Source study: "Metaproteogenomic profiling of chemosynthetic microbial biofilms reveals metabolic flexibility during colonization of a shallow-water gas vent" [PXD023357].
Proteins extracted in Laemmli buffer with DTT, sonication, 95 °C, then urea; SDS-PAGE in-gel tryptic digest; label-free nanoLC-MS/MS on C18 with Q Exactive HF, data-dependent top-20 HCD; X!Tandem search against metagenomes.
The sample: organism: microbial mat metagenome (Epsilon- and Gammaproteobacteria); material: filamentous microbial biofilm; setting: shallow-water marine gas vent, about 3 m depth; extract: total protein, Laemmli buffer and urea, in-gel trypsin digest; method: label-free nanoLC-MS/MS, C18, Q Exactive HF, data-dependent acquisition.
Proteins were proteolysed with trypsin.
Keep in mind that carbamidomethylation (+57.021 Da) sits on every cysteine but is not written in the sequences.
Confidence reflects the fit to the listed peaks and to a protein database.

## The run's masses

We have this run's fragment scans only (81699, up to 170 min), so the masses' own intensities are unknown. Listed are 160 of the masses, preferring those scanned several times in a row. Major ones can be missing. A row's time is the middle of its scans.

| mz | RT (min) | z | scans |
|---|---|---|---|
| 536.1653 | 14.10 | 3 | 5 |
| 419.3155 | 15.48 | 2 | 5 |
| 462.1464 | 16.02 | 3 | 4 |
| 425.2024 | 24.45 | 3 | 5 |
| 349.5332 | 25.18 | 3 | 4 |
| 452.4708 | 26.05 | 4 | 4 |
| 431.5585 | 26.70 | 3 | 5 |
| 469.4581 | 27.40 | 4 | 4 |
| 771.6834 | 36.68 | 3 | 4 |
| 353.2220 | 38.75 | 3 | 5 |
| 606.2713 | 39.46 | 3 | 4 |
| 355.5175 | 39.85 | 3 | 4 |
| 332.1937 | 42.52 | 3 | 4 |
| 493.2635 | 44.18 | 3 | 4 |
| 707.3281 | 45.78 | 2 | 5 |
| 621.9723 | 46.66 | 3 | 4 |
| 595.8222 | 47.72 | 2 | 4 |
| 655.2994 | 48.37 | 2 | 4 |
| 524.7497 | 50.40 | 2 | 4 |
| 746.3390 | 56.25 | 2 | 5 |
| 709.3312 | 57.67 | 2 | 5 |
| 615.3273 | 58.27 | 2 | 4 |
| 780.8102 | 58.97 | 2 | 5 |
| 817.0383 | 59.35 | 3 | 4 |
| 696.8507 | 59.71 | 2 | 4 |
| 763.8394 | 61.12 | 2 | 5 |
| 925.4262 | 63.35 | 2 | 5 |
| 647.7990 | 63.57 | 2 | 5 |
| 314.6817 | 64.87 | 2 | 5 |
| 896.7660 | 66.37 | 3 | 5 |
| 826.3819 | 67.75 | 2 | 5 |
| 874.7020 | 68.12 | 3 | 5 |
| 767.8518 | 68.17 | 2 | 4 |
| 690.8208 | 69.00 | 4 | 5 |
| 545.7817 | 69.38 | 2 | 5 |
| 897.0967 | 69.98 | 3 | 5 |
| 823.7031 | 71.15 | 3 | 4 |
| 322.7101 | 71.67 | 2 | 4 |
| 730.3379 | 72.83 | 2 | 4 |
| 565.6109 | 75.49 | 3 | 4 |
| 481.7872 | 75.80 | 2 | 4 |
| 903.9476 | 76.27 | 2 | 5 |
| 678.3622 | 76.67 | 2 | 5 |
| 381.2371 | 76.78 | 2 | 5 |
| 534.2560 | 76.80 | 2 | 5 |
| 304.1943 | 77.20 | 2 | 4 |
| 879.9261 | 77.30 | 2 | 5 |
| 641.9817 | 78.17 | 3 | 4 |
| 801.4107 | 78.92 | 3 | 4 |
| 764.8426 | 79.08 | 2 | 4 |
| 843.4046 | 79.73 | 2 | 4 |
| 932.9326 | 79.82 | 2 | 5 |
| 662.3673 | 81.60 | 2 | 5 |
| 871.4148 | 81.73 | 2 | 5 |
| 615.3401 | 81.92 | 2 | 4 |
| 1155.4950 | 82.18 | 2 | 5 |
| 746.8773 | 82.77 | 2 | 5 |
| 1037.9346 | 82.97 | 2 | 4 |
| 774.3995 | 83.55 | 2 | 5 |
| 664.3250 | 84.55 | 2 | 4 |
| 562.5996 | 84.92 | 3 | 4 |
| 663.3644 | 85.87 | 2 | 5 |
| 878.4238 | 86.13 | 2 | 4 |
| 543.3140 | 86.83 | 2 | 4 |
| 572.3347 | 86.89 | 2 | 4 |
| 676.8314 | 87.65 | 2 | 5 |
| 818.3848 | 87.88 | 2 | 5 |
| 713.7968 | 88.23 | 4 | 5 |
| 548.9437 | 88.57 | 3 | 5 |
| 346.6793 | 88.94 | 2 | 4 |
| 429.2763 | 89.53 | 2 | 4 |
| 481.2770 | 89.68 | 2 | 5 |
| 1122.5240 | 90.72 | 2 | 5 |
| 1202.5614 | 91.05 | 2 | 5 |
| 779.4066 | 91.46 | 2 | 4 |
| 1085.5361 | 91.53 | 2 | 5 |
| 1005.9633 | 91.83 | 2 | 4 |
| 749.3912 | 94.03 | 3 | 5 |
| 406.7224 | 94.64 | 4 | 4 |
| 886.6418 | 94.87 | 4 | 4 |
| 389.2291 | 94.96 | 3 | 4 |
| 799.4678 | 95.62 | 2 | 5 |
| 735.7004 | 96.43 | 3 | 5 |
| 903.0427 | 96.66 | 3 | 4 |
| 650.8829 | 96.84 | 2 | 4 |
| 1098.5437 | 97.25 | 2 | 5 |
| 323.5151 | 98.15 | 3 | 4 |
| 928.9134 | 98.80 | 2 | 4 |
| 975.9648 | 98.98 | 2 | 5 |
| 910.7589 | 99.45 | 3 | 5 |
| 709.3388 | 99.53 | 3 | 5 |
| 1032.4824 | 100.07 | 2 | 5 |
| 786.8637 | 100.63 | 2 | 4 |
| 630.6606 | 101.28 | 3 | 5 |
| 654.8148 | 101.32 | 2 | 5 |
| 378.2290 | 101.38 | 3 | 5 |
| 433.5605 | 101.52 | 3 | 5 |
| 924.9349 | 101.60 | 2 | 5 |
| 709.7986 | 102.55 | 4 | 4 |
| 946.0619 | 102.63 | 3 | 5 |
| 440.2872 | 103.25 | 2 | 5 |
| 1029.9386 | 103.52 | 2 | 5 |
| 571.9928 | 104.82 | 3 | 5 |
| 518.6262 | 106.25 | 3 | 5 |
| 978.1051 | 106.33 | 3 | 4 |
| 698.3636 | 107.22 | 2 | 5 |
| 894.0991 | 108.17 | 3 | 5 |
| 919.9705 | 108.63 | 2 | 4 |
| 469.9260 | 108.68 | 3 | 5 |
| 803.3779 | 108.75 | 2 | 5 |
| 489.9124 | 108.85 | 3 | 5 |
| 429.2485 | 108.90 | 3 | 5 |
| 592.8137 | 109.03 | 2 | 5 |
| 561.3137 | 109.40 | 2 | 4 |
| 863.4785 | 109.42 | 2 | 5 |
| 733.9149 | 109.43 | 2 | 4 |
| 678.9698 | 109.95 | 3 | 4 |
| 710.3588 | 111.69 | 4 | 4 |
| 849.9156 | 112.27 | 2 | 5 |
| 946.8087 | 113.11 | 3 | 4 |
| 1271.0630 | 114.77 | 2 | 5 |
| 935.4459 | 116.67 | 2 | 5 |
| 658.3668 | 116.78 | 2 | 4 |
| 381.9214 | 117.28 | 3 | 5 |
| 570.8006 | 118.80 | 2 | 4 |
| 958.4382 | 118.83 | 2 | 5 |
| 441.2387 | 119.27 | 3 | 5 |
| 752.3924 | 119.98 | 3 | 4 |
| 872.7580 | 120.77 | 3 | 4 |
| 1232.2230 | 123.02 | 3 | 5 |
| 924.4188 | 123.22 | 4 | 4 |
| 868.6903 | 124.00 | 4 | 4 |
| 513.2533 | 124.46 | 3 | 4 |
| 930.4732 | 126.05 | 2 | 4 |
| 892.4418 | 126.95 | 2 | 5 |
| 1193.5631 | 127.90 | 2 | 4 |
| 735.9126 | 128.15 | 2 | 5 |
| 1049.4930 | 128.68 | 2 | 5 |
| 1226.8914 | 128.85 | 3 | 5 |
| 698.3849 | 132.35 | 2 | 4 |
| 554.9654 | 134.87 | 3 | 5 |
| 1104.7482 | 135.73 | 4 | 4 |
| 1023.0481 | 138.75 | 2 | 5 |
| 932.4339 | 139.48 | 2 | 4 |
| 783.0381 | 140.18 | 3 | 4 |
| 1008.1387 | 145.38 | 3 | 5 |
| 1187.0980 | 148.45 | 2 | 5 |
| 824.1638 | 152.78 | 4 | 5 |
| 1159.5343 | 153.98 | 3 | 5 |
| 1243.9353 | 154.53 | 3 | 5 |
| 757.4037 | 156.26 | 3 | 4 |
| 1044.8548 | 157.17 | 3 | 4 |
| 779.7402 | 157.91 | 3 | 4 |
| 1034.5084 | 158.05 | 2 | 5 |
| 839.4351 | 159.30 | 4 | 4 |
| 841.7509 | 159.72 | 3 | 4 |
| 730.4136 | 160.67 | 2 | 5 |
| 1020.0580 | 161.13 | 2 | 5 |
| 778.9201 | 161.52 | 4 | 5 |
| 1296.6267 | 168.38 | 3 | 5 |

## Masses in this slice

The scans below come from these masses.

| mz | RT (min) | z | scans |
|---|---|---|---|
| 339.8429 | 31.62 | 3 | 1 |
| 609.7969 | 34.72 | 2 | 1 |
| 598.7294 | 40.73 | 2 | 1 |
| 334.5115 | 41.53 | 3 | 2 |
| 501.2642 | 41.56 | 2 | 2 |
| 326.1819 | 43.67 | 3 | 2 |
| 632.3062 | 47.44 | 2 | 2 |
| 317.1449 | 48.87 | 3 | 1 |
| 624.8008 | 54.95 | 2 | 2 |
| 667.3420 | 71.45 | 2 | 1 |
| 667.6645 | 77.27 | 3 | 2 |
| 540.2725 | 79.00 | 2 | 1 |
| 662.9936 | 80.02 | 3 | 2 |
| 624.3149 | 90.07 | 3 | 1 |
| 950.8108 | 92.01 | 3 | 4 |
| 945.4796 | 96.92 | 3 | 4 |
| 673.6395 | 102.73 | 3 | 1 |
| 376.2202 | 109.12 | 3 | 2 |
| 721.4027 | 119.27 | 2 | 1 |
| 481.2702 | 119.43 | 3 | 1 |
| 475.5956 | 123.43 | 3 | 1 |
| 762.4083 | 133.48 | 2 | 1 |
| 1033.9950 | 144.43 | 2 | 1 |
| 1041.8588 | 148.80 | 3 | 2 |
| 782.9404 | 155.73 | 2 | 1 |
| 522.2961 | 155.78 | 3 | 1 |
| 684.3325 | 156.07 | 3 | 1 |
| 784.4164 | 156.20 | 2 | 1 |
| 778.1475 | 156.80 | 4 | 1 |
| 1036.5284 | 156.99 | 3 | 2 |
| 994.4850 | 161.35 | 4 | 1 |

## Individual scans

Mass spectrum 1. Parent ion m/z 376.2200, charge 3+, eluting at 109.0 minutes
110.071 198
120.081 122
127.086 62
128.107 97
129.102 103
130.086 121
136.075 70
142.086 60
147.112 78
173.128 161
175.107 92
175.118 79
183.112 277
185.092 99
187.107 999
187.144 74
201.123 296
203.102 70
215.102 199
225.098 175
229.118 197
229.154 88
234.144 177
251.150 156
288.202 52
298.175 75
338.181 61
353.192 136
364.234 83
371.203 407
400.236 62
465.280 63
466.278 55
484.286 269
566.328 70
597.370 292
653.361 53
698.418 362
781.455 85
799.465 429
Fragment ions:
ion	m/z
int. DV-CO	187.11
y7	799.47
y3	371.20
y6	698.42
a2	201.12
y5	597.37
y4	484.29
int. DV	215.10
imm H	110.07
b2	229.12
y2	234.14
int. HS	225.10
int. LH	251.15
y3-H2O	353.19
y1-NH3	130.09
y1-H2O	129.10
int. TT-H2O	185.09
int. TT-CO	175.11
y7-H2O	781.46
int. LLH	364.23
y1	147.11
int. TT	203.10
int. TLLH	465.28
y7^2	400.24
int. LHS	338.18
y4-H2O	466.28
First choice: LDVTTLLHSK
Match confidence: confident, 99%

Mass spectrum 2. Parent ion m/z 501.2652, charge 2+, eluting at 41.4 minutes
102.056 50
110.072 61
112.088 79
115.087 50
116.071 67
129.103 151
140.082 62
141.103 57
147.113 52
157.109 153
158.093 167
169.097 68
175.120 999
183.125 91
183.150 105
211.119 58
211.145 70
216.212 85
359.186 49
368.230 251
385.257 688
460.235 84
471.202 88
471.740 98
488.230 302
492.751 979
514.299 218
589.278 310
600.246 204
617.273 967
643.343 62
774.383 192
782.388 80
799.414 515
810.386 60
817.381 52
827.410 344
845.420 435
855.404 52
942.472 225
Fragment ions:
ion	m/z
y1	175.12
parent-NH3^2	492.75
b5	617.27
y3	385.26
a7	799.41
y7	845.42
b7	827.41
a5	589.28
b4	488.23
y3-NH3	368.23
y4	514.30
b5-NH3	600.25
y6	774.38
y1-NH3	158.09
y1-H2O	157.11
int. PL-CO	183.15
b4-NH3	471.20
a4	460.24
imm R-NH3	112.09
int. PL	211.15
y5	643.34
b7-NH3	810.39
b2-NH3	211.12
imm E	102.06
b3	359.19
First choice: RAMEEPLR
Match confidence: confident, 99%

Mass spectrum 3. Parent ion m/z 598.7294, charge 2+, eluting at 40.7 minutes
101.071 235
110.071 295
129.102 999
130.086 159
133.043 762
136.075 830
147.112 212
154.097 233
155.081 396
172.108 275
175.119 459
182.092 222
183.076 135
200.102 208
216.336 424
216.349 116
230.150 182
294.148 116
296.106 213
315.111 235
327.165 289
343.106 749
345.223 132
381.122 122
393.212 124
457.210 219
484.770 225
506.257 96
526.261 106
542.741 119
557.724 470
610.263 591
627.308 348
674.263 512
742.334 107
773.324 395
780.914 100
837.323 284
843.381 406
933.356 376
Fragment ions:
ion	m/z
y1-H2O	129.10
imm Y	136.08
imm C(cam)	133.04
b3-NH3	343.11
y5-CH4SO	610.26
y5	674.26
y6-CH4SO	773.32
y7-CH4SO	933.36
y6	837.32
a2	172.11
a1	101.07
b2-H2O	182.09
y3	457.21
y1	147.11
b2	200.10
y2-CH4SO	230.15
y1-NH3	130.09
b2-NH3	183.08
y3-CH4SO	393.21
int. CYG	381.12
y2	294.15
First choice: QACYGCYM[+15.9949]K
Match confidence: probable, 95%

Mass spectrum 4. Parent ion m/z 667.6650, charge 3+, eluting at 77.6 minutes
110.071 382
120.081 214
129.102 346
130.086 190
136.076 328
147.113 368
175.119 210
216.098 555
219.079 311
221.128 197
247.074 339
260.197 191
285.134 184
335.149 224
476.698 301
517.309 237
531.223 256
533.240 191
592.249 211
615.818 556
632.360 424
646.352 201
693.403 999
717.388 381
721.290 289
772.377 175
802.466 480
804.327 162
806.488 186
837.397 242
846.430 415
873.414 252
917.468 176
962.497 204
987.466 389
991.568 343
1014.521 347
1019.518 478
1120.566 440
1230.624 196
Fragment ions:
ion	m/z
y8	846.43
b9	987.47
y7	717.39
y10	1014.52
y5	517.31
y1	175.12
y6	646.35
y9	917.47
b7	772.38
First choice: NRD[+14.0157]LMGATNPAEAEAGTIR
Match confidence: possible, 60%
Could also be: NR[+14.0157]DLMGATNPAEAEAGTIR (unlikely, 25%); other (unlikely, 15%)
The site of the modification is ambiguous.

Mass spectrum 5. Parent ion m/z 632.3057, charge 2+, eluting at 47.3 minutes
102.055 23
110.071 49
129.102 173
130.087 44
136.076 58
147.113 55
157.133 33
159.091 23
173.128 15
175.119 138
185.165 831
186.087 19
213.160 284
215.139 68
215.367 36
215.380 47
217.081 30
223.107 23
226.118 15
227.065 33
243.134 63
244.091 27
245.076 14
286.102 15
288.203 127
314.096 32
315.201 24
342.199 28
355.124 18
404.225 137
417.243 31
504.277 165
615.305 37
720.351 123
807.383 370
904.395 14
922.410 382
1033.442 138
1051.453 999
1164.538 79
Fragment ions:
ion	m/z
y9	1051.45
a2	185.17
y8	922.41
y7	807.38
b2	213.16
y4	504.28
y1	175.12
y9-H2O	1033.44
y2	288.20
y6	720.35
y10	1164.54
int. IE-CO	215.14
int. IE	243.13
y5-H2O	615.31
int. ED-H2O	227.07
y3	417.24
int. SE	217.08
b3	342.20
imm E	102.06
y8-H2O	904.40
int. ED	245.08
First choice: VIEDSSESEIR
Match confidence: confident, 99%

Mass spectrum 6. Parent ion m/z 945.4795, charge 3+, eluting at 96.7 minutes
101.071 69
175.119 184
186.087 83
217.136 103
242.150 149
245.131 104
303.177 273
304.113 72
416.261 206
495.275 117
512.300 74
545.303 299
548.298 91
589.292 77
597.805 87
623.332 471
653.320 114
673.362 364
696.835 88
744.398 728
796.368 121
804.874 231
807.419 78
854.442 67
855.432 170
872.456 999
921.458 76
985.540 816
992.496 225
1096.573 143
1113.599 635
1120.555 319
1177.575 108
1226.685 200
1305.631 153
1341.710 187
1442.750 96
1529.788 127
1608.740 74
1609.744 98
Fragment ions:
ion	m/z
y7	872.46
y8	985.54
y6	744.40
y9	1113.60
b5	623.33
y5	673.36
b11	1120.56
y4	545.30
y2	303.18
b16^2	804.87
b10	992.50
y3	416.26
y10	1226.69
y11	1341.71
y1	175.12
y7-NH3	855.43
b13	1305.63
int. IQ	242.15
y9-NH3	1096.57
y13	1529.79
b16-NH3^2	796.37
b4	495.28
b13^2	653.32
b12	1177.58
b2	245.13
a2	217.14
b16 13C	1609.74
y12	1442.75
y9-H2O^2	548.30
b14^2	696.84
int. QG	186.09
b7	807.42
b12^2	589.29
b9	921.46
b16	1608.74
int. STD	304.11
imm Q	101.07
y7-H2O	854.44
First choice: IMIHQPSGGAQGQSTDIQIQAQEIQR
Match confidence: confident, 99%

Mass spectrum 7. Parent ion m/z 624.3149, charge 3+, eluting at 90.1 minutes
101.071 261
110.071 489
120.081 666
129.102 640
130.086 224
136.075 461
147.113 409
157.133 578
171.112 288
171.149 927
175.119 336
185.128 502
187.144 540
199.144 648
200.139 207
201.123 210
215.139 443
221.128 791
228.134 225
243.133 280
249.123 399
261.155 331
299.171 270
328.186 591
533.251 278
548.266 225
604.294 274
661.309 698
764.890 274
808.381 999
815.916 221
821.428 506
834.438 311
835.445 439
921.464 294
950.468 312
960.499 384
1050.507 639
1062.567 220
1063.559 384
Fragment ions:
ion	m/z
imm F	120.08
y1-H2O	129.10
imm H	110.07
y1	147.11
y9	960.50
y2	261.16
y14^2	764.89
imm Q	101.07
y5	548.27
y1-NH3	130.09
First choice: GSPTFGQHVAVELSAENK
Match confidence: probable, 90%

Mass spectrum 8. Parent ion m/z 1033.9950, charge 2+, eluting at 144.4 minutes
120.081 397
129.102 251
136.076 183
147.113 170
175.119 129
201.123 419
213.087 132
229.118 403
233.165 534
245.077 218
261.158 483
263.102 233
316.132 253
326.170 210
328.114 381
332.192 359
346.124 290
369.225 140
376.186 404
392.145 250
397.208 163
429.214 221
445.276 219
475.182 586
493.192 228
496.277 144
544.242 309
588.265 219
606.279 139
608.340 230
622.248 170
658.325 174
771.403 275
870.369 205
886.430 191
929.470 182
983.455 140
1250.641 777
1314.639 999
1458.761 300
Fragment ions:
ion	m/z
y11	1314.64
y11-CH4SO	1250.64
a2	233.17
b2	261.16
int. ID-CO	201.12
b3	376.19
int. ID	229.12
imm F	120.08
int. DET-H2O	328.11
y3	332.19
int. PAM[+15.9949]ID	544.24
int. DET	346.12
y6	771.40
int. PAM[+15.9949]	316.13
y1-H2O	129.10
int. FDE	392.15
int. FD	263.10
y5	608.34
int. FDET	493.19
int. PAM[+15.9949]I	429.21
y4	445.28
b5-H2O	588.27
int. DE	245.08
y7	886.43
imm Y	136.08
y1	147.11
b5	606.28
First choice: IFDETFPAM[+15.9949]IDYYIANK
Match confidence: confident, 99%

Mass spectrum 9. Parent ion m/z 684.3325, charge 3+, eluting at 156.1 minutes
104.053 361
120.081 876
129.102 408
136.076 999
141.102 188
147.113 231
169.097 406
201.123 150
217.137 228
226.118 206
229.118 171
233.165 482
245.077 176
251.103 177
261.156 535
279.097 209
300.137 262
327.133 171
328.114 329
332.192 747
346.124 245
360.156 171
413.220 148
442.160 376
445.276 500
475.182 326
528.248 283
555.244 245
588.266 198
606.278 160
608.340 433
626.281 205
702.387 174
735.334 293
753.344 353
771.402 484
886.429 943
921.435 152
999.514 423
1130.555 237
Compared with scan 8, this peptide measures about 16.00 Da lighter. Recurring here: that scan's b2, b5, y1, y3, y4, y5, y6 and y7.
Fragment ions:
ion	m/z
imm Y	136.08
y7	886.43
imm F	120.08
y3	332.19
b2	261.16
y4	445.28
y6	771.40
a2	233.17
y5	608.34
y8	999.51
y1-H2O	129.10
int. PA	169.10
int. DYY	442.16
imm M	104.05
b6	753.34
int. DET-H2O	328.11
b6-H2O	735.33
int. PAMID	528.25
int. PAM	300.14
int. DET	346.12
int. IDYY	555.24
y9	1130.56
y1	147.11
int. DY	279.10
b5-H2O	588.27
int. PA-CO	141.10
int. DY-CO	251.10
int. DE	245.08
int. ID	229.12
int. MID	360.16
int. YY	327.13
b5	606.28
b8	921.44
int. ID-CO	201.12
int. PAMI	413.22
First choice: IFDETFPAMIDYYIANK
Match confidence: confident, 99%

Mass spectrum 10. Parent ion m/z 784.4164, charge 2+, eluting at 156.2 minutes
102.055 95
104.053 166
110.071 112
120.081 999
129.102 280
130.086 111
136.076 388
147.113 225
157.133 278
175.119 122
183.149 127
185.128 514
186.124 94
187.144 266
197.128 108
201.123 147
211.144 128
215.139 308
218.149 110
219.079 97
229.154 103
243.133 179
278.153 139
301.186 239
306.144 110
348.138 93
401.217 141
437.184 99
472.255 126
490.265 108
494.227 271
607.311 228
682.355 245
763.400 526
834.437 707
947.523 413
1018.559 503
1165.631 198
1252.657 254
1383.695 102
Fragment ions:
ion	m/z
imm F	120.08
y8	834.44
y7	763.40
b2	185.13
y10	1018.56
y9	947.52
y1-H2O	129.10
a2	157.13
y4	494.23
y12	1252.66
y1	147.11
y11	1165.63
imm M	104.05
y2	278.15
y1-NH3	130.09
int. SFA	306.14
y13	1383.70
int. AMSF	437.18
int. MS	219.08
imm E	102.06
First choice: IAMSFAIAGLVSEMK
Match confidence: confident, 98%

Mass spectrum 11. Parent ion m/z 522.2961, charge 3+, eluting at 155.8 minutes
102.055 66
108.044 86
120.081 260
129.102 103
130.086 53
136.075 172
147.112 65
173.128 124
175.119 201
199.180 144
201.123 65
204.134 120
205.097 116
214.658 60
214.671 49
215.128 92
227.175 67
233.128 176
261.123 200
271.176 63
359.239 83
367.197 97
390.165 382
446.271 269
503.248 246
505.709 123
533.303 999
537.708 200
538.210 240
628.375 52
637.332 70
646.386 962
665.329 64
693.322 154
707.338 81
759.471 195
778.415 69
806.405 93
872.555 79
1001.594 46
Fragment ions:
ion	m/z
y5	533.30
y6	646.39
int. PYE	390.17
y4	446.27
imm F	120.08
int. PYEL	503.25
y1	175.12
int. PY	261.12
y7	759.47
int. PY-CO	233.13
imm Y	136.08
b6	693.32
int. LI-CO	199.18
int. IS-CO	173.13
b2	205.10
b7	806.41
y4-NH3^2	215.13
y3	359.24
y8	872.56
a7	778.42
int. LI	227.18
imm E	102.06
int. IS	201.12
a6	665.33
y2-NH3	271.18
y6-H2O	628.38
y9	1001.59
First choice: FGVPYELIISSALR
Match confidence: confident, 99%

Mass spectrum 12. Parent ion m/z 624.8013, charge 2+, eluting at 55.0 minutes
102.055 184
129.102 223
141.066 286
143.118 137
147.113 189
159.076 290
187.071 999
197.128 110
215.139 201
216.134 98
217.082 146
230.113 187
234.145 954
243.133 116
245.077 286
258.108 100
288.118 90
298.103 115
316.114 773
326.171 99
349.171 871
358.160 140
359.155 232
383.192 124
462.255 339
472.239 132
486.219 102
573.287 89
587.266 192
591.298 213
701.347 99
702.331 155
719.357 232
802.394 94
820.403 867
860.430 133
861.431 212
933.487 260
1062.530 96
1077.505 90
Fragment ions: none
First choice: no confident match

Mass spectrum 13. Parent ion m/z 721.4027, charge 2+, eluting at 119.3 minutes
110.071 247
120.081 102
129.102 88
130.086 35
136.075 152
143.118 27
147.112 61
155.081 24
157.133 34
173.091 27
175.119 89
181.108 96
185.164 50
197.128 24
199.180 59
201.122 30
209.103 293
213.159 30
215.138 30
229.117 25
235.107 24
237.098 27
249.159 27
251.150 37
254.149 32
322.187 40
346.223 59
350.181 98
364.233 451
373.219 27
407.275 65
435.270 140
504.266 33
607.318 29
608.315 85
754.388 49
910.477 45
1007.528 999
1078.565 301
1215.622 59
Fragment ions:
ion	m/z
y9	1007.53
b3	364.23
y10	1078.57
int. HA	209.10
imm H	110.07
b4	435.27
imm F	120.08
int. HA-CO	181.11
y1	175.12
y11^2	608.32
a4	407.28
y11	1215.62
a2	199.18
b3-H2O	346.22
y6	754.39
y8	910.48
int. LHA	322.19
int. LH	251.15
y9^2	504.27
int. PGV	254.15
y5	607.32
y3	373.22
int. PG	155.08
int. FS	235.11
First choice: LLHAPGVFFSPTR
Match confidence: confident, 99%

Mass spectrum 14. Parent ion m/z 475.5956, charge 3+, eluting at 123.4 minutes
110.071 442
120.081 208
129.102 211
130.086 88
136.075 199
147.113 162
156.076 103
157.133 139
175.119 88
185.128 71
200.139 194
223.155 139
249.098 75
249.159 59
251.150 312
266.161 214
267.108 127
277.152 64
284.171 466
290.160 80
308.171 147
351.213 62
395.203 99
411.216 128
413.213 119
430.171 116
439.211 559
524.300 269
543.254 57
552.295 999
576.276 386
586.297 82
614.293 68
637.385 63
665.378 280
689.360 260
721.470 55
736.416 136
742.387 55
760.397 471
Fragment ions:
ion	m/z
b4	552.30
y7	760.40
b5	665.38
a4	524.30
y6	689.36
y1-H2O	129.10
imm F	120.08
y1	147.11
b6	736.42
int. DAWG	430.17
y1-NH3	130.09
a5	637.39
y7-H2O	742.39
First choice: TFFRIADAWGLK
Match confidence: likely, 65%
Could also be: other (unlikely, 35%)

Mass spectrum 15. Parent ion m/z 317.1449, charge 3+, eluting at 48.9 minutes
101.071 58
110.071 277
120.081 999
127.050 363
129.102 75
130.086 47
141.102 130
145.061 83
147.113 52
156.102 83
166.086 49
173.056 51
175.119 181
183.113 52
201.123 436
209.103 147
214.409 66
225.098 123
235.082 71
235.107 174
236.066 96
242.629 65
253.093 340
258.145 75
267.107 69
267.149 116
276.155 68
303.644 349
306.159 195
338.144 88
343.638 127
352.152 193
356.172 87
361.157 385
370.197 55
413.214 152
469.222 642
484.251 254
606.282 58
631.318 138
Fragment ions:
ion	m/z
y3	469.22
a2	201.12
y5^2	361.16
y4^2	303.64
imm H	110.07
y2	306.16
y5-H2O^2	352.15
y1	175.12
y4	606.28
First choice: DIDHYMR
Match confidence: confident, 99%

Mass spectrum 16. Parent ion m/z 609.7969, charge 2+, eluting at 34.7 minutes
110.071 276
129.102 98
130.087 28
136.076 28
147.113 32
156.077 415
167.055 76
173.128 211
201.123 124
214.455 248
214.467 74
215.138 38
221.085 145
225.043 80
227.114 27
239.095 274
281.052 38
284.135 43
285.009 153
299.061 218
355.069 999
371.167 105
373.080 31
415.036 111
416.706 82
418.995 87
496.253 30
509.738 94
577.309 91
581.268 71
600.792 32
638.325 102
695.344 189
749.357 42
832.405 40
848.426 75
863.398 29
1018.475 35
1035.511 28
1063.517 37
Fragment ions:
ion	m/z
y1	156.08
imm H	110.07
a2	173.13
y8	695.34
b2	201.12
y4	371.17
y7	638.33
y11^2	509.74
y9^2	416.71
b9	848.43
b6	581.27
y3	284.14
b8	749.36
y9	832.41
b12	1063.52
y11	1018.48
parent-H2O^2	600.79
y2	227.11
First choice: TVADHGPAVSGAH
Match confidence: confident, 99%

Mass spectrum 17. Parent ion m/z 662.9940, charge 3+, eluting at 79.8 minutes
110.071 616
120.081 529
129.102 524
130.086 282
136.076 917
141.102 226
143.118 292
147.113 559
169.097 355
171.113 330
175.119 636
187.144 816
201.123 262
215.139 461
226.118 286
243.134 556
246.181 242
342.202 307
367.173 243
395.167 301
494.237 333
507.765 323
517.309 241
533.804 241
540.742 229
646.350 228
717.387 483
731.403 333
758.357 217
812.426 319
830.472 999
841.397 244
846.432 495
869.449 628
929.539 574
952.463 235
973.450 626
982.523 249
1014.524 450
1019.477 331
Fragment ions:
ion	m/z
y1	175.12
b9	973.45
y8	846.43
y7	717.39
y10	1014.52
y10^2	507.77
b8-H2O	841.40
y5	517.31
y6	646.35
b7	758.36
First choice: NRDLMGATNPAEAEAGTIR
Match confidence: probable, 90%

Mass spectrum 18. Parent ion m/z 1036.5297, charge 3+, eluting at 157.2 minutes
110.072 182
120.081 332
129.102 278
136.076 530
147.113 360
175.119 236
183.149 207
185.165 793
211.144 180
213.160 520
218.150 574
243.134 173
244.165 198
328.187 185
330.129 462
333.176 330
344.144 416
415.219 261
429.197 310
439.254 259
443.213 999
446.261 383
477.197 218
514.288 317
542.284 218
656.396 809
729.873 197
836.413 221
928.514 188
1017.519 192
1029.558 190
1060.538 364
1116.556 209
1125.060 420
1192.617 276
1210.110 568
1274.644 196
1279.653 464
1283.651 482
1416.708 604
Fragment ions:
ion	m/z
b4	443.21
y6	656.40
a2	185.17
y13	1416.71
y2	218.15
imm Y	136.08
b2	213.16
y12	1279.65
int. LDD	344.14
y4	446.26
y1	147.11
imm F	120.08
y3	333.18
y1-H2O	129.10
y11	1192.62
a4	415.22
int. PILD	439.25
int. PI-CO	183.15
y10	1029.56
y9	928.51
b3	328.19
imm H	110.07
int. PI	211.14
First choice: VLDDAFGIE[+14.0157]SALMTTIHSYTGSQPILDAK
Match confidence: unlikely, 30%
Could also be: other (likely, 70%)

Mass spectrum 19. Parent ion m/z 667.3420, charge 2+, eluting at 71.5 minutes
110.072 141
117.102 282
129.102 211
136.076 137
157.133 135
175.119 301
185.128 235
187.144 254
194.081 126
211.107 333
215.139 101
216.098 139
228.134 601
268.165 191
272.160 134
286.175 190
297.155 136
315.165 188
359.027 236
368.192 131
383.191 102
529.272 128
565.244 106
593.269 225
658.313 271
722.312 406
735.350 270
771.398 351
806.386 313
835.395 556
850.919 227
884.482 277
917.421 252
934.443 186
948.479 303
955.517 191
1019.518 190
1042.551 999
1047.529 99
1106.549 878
Fragment ions:
ion	m/z
y10-CH4SO	1042.55
y10	1106.55
b2	228.13
y7	835.40
y6	722.31
y7-CH4SO	771.40
b2-NH3	211.11
y8	948.48
y1	175.12
y8-CH4SO	884.48
y6-CH4SO	658.31
int. AL	185.13
y5	593.27
y9-CH4SO	955.52
y9	1019.52
b3	315.17
int. QS	216.10
b3-H2O	297.16
int. AL-CO	157.13
int. SAL	272.16
b4-H2O	368.19
y5-CH4SO	529.27
First choice: VQSALLEAM[+15.9949]AER
Match confidence: confident, 99%

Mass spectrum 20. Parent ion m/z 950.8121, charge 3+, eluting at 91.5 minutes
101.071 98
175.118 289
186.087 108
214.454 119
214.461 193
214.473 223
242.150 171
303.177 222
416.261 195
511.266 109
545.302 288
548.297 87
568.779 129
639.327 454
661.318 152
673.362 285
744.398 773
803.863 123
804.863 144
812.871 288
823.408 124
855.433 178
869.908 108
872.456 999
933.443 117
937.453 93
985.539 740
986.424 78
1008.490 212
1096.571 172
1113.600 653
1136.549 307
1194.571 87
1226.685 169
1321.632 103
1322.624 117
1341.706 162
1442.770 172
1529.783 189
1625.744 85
Against scan 6, this peptide measures about 16.00 Da heavier. The peaks in common include that scan's y5, y6, y7, y8, y9, y10, y11 and y13. Shifted by that mass: scan 6's b4 to 511.27, b5 to 639.33, b7 to 823.41, b9 to 937.45, b10 to 1008.49.
Fragment ions:
ion	m/z
y7	872.46
y6	744.40
y8	985.54
y9	1113.60
b5	639.33
b11	1136.55
y1	175.12
b16^2	812.87
y4	545.30
y5	673.36
y2	303.18
b10	1008.49
y3	416.26
y13	1529.78
y7-NH3	855.43
y9-NH3	1096.57
int. IQ	242.15
y10	1226.69
y11	1341.71
b13^2	661.32
b11^2	568.78
b7	823.41
b16-H2O^2	803.86
b18^2	933.44
b13 13C	1322.62
b4	511.27
int. QG	186.09
b13	1321.63
imm Q	101.07
b9	937.45
y9-H2O^2	548.30
First choice: IM[+15.9949]IHQPSGGAQGQSTDIQIQAQEIQR
Match confidence: confident, 99%

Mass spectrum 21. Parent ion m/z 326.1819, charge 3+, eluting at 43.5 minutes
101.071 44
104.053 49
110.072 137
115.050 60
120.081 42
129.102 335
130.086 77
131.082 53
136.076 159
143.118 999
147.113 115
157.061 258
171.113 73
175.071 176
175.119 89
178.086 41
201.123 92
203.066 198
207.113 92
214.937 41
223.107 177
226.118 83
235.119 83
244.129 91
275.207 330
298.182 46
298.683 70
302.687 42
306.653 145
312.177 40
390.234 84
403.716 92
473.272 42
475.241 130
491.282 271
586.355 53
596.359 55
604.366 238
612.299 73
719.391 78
Fragment ions:
ion	m/z
a2	143.12
y1-H2O	129.10
y2	275.21
y4	491.28
y5	604.37
int. SD	203.07
int. SD-CO	175.07
y1	147.11
y7^2	403.72
int. IS	201.12
int. DK	244.13
y3	390.23
y6	719.39
y1-NH3	130.09
b2	171.11
y5-H2O	586.36
y5^2	302.69
y4-H2O	473.27
First choice: GISDLTDKK
Match confidence: confident, 99%

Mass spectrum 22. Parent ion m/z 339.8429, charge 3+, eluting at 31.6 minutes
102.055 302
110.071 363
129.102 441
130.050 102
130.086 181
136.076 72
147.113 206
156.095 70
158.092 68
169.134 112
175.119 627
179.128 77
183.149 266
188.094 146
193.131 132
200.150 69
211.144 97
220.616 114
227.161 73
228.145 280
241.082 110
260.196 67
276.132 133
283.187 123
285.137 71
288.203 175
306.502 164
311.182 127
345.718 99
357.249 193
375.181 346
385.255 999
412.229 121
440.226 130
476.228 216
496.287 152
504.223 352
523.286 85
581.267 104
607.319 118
Compared with scan 2, this peptide measures about 15.99 Da heavier. Recurring here: that scan's y1 and y3. Shifted by that mass: scan 2's b3 to 375.18, b4 to 504.22.
Fragment ions:
ion	m/z
y3	385.26
y1	175.12
b4	504.22
b3	375.18
imm E	102.06
b2	228.15
int. PL-CO	183.15
a4	476.23
y2	288.20
y4-H2O	496.29
b3^2	188.09
y3^2	193.13
b4-CH4SO	440.23
b3-CH4SO	311.18
int. PL	211.14
a2	200.15
y1-NH3	158.09
First choice: RAM[+15.9949]EEPLR
Match confidence: confident, 99%

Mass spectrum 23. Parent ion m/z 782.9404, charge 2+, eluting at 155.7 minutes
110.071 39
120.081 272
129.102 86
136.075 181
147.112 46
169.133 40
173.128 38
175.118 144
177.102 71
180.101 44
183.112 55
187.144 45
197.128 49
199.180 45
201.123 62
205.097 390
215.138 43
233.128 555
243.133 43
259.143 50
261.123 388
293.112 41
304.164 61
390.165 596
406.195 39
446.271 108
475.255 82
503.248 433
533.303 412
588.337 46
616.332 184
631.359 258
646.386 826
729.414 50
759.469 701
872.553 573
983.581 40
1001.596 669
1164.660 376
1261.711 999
Same neutral mass as scan 11, at another charge and at about the same time. The peaks in common include scan 11's b2, y1, y4, y5, y6, y7, y8 and y9.
Fragment ions:
ion	m/z
y11	1261.71
y6	646.39
y7	759.47
y9	1001.60
int. PYE	390.17
y8	872.55
int. PY-CO	233.13
int. PYEL	503.25
y5	533.30
b2	205.10
int. PY	261.12
y10	1164.66
imm F	120.08
y11^2	631.36
int. PYELI	616.33
imm Y	136.08
y1	175.12
y4	446.27
a2	177.10
int. IS	201.12
b3	304.16
int. IS-H2O	183.11
int. PYELII	729.41
int. VP	197.13
int. EL	243.13
int. EL-CO	215.14
int. YE	293.11
int. VP-CO	169.13
y9-H2O	983.58
int. YEL	406.20
int. IS-CO	173.13
First choice: FGVPYELIISSALR
Match confidence: confident, 99%

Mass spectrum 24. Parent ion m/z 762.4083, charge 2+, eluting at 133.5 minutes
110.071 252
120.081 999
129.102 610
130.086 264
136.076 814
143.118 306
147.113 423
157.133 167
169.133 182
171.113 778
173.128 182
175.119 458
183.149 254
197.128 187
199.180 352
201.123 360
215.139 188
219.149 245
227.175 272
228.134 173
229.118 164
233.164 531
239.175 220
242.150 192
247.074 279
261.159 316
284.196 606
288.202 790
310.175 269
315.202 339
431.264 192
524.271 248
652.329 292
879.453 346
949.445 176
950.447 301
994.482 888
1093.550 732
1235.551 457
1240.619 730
Fragment ions:
ion	m/z
imm F	120.08
y8	994.48
imm Y	136.08
b2	171.11
y9	1093.55
y10	1240.62
y1-H2O	129.10
b3	284.20
int. IF-CO	233.16
y1	147.11
y7	879.45
int. IF	261.16
a2	143.12
y5	652.33
y2	310.18
y1-NH3	130.09
y4	524.27
int. LQ	242.15
b4	431.26
int. NL	228.13
First choice: VAIFVDNLQDVYK
Match confidence: confident, 99%

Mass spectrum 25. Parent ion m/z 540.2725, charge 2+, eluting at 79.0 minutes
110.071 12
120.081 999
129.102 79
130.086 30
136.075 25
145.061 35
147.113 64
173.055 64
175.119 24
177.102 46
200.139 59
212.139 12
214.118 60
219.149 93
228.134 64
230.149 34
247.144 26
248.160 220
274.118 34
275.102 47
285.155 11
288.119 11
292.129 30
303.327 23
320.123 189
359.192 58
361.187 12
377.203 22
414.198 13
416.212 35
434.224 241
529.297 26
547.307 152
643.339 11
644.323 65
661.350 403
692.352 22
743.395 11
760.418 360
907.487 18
Fragment ions: none
First choice: not identified

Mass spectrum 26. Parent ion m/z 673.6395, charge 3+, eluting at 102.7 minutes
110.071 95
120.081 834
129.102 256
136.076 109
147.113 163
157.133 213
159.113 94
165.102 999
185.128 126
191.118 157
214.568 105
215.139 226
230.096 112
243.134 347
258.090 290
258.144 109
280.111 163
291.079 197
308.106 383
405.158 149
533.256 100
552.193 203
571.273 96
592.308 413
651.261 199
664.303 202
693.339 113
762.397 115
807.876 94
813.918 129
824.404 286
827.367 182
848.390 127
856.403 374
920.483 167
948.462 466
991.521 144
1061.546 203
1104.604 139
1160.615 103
Fragment ions:
ion	m/z
imm F	120.08
y8	948.46
b2	308.11
y14^2	856.40
y14-CH4SO^2	824.40
y1-H2O	129.10
int. PCFM[+15.9949]	552.19
y9	1061.55
int. PCFM[+15.9949]V	651.26
y1	147.11
a2	280.11
b3	405.16
y6	762.40
y2-NH3	258.14
y10	1160.62
y4	533.26
y14^3	571.27
y13^2	807.88
First choice: FCPCFM[+15.9949]VIGETKEEQK
Match confidence: confident, 99%

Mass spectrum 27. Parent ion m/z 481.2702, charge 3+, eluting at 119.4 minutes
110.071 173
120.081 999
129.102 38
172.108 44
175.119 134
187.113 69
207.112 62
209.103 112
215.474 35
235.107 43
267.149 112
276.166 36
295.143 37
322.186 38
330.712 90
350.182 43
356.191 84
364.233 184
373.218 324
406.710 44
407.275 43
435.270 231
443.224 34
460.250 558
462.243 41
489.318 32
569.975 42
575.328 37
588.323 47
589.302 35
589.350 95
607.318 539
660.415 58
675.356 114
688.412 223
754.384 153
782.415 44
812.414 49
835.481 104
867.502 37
Same neutral mass as scan 13, in a different charge state and at about the same time. Shared peaks include that scan's b3, b4, y1, y3, y5 and y6.
Fragment ions:
ion	m/z
imm F	120.08
y4	460.25
y5	607.32
y3	373.22
b4	435.27
b7	688.41
b3	364.23
imm H	110.07
y6	754.38
y1	175.12
int. HA	209.10
int. FF-CO	267.15
b8	835.48
y3-NH3	356.19
y3^2	187.11
int. FS-CO	207.11
a7	660.42
int. FS	235.11
a4	407.28
int. LHA	322.19
int. FF	295.14
y2	276.17
y5-H2O	589.30
y4-NH3	443.22
First choice: LLHAPGVFFSPTR
Match confidence: confident, 99%

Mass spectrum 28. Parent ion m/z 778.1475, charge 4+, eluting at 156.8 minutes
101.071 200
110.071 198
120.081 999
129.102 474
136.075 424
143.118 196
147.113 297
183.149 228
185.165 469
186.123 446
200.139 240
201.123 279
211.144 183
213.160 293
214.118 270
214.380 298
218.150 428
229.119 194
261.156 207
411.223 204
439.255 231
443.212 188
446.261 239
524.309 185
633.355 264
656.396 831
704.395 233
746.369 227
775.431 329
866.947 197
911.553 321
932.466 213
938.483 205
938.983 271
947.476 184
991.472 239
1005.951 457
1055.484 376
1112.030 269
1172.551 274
Fragment ions:
ion	m/z
imm F	120.08
y6	656.40
y1-H2O	129.10
a2	185.17
y2	218.15
imm Y	136.08
y1	147.11
b2	213.16
y2-NH3	201.12
y2-H2O	200.14
y4	446.26
int. PILD	439.26
imm Q	101.07
imm H	110.07
b4	443.21
First choice: VLDDAFGIESALM[+15.9949]TTIHSYTGSQPILDAK
Match confidence: possible, 60%
Could also be: other (possible, 40%)

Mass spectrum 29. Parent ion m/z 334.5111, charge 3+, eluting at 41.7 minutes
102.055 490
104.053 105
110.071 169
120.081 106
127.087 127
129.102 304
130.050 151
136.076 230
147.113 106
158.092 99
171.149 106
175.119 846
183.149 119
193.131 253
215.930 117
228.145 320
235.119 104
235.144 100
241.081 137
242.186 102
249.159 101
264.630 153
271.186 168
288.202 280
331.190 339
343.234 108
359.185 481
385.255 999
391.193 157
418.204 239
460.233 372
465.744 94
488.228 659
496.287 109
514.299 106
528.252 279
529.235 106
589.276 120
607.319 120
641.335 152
The same neutral mass as scan 2, at another charge and at about the same time. The peaks in common include scan 2's b3, b4, y1, y3 and y4.
Fragment ions:
ion	m/z
y3	385.26
y1	175.12
b4	488.23
imm E	102.06
b3	359.19
a4	460.23
a3	331.19
b2	228.15
y2	288.20
y3^2	193.13
y4-H2O	496.29
y4	514.30
imm M	104.05
y1-NH3	158.09
First choice: RAMEEPLR
Match confidence: confident, 99%

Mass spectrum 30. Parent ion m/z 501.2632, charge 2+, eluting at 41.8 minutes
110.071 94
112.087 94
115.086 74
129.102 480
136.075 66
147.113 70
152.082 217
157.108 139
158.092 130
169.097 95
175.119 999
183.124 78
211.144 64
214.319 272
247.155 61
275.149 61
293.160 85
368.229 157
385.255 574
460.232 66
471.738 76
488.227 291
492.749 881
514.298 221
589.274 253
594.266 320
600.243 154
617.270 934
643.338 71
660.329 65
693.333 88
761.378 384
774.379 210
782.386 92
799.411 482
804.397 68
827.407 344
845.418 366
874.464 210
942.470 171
Same neutral mass as scan 29, in a different charge state and at about the same time. Recurring here: scan 29's b4, y1, y3 and y4.
Fragment ions:
ion	m/z
y1	175.12
b5	617.27
parent-NH3^2	492.75
y3	385.26
a7	799.41
y7	845.42
b7	827.41
b4	488.23
a5	589.27
y4	514.30
y6	774.38
y3-NH3	368.23
b5-NH3	600.24
y1-H2O	157.11
y1-NH3	158.09
imm R-NH3	112.09
y5	643.34
a4	460.23
int. PL	211.14
First choice: RAMEEPLR
Match confidence: confident, 99%

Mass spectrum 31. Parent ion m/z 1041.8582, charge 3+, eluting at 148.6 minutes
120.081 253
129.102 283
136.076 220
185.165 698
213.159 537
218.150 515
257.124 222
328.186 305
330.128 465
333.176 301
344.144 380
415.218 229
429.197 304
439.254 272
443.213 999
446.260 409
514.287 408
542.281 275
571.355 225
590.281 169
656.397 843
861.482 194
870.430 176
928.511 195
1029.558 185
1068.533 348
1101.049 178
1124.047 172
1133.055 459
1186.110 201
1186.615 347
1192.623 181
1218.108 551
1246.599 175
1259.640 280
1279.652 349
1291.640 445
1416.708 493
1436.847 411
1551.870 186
Fragment ions:
ion	m/z
b4	443.21
y6	656.40
a2	185.17
b2	213.16
y2	218.15
y13	1416.71
y4	446.26
int. LDD	344.14
y12	1279.65
b3	328.19
y3	333.18
y1-H2O	129.10
int. PILD	439.25
imm F	120.08
a4	415.22
imm Y	136.08
y9	928.51
y10	1029.56
y11	1192.62
First choice: VLDDAFGIE[+14.0157]SALM[+15.9949]TTIHSYTGSQPILDAK
Match confidence: unlikely, 30%
Could also be: other (likely, 70%)

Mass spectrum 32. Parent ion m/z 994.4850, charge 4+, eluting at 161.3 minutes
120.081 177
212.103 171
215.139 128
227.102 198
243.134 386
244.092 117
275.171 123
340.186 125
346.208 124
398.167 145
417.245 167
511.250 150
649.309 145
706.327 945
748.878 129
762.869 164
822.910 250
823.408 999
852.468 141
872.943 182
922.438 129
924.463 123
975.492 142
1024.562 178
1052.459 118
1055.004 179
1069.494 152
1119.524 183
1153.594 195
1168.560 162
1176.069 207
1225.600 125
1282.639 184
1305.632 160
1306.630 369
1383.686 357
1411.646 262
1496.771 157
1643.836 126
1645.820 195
Fragment ions:
ion	m/z
b14^2	823.41
b12	1383.69
b14	1645.82
imm F	120.08
b3-H2O	398.17
y10	1225.60
y2	275.17
First choice: MFHENELLVRGGVYQIDDVNAAGFALYTDACINQK as its M+3 isotope
Match confidence: possible, 55%
Could also be: other (possible, 45%)

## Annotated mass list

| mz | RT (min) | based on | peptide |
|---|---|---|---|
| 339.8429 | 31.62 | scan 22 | RAM[+15.9949]EEPLR |
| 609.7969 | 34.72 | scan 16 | TVADHGPAVSGAH |
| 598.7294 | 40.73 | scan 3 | QACYGCYM[+15.9949]K |
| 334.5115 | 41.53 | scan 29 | RAMEEPLR |
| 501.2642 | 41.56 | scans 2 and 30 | RAMEEPLR |
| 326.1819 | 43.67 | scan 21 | GISDLTDKK |
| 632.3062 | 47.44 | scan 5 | VIEDSSESEIR |
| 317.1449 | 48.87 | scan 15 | DIDHYMR |
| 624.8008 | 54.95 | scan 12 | unknown |
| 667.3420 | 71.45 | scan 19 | VQSALLEAM[+15.9949]AER |
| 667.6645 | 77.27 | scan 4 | NRD[+14.0157]LMGATNPAEAEAGTIR (site uncertain) |
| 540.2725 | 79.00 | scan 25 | unknown |
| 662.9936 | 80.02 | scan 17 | NRDLMGATNPAEAEAGTIR |
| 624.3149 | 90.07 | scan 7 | GSPTFGQHVAVELSAENK |
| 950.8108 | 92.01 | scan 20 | IM[+15.9949]IHQPSGGAQGQSTDIQIQAQEIQR |
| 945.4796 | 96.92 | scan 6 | IMIHQPSGGAQGQSTDIQIQAQEIQR |
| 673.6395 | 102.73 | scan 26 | FCPCFM[+15.9949]VIGETKEEQK |
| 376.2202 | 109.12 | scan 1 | LDVTTLLHSK |
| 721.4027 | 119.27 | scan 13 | LLHAPGVFFSPTR |
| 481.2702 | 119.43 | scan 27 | LLHAPGVFFSPTR |
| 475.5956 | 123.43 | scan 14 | TFFRIADAWGLK (uncertain) |
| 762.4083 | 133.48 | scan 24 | VAIFVDNLQDVYK |
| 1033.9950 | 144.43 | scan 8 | IFDETFPAM[+15.9949]IDYYIANK |
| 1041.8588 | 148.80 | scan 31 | VLDDAFGIE[+14.0157]SALM[+15.9949]TTIHSYTGSQPILDAK (only a guess) |
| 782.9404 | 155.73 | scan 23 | FGVPYELIISSALR |
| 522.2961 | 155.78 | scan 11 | FGVPYELIISSALR |
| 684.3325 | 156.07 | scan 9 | IFDETFPAMIDYYIANK |
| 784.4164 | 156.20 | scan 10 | IAMSFAIAGLVSEMK |
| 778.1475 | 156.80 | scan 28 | VLDDAFGIESALM[+15.9949]TTIHSYTGSQPILDAK (uncertain) |
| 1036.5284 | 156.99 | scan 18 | VLDDAFGIE[+14.0157]SALMTTIHSYTGSQPILDAK (only a guess) |
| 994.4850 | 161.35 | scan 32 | MFHENELLVRGGVYQIDDVNAAGFALYTDACINQK as its M+3 isotope (uncertain) |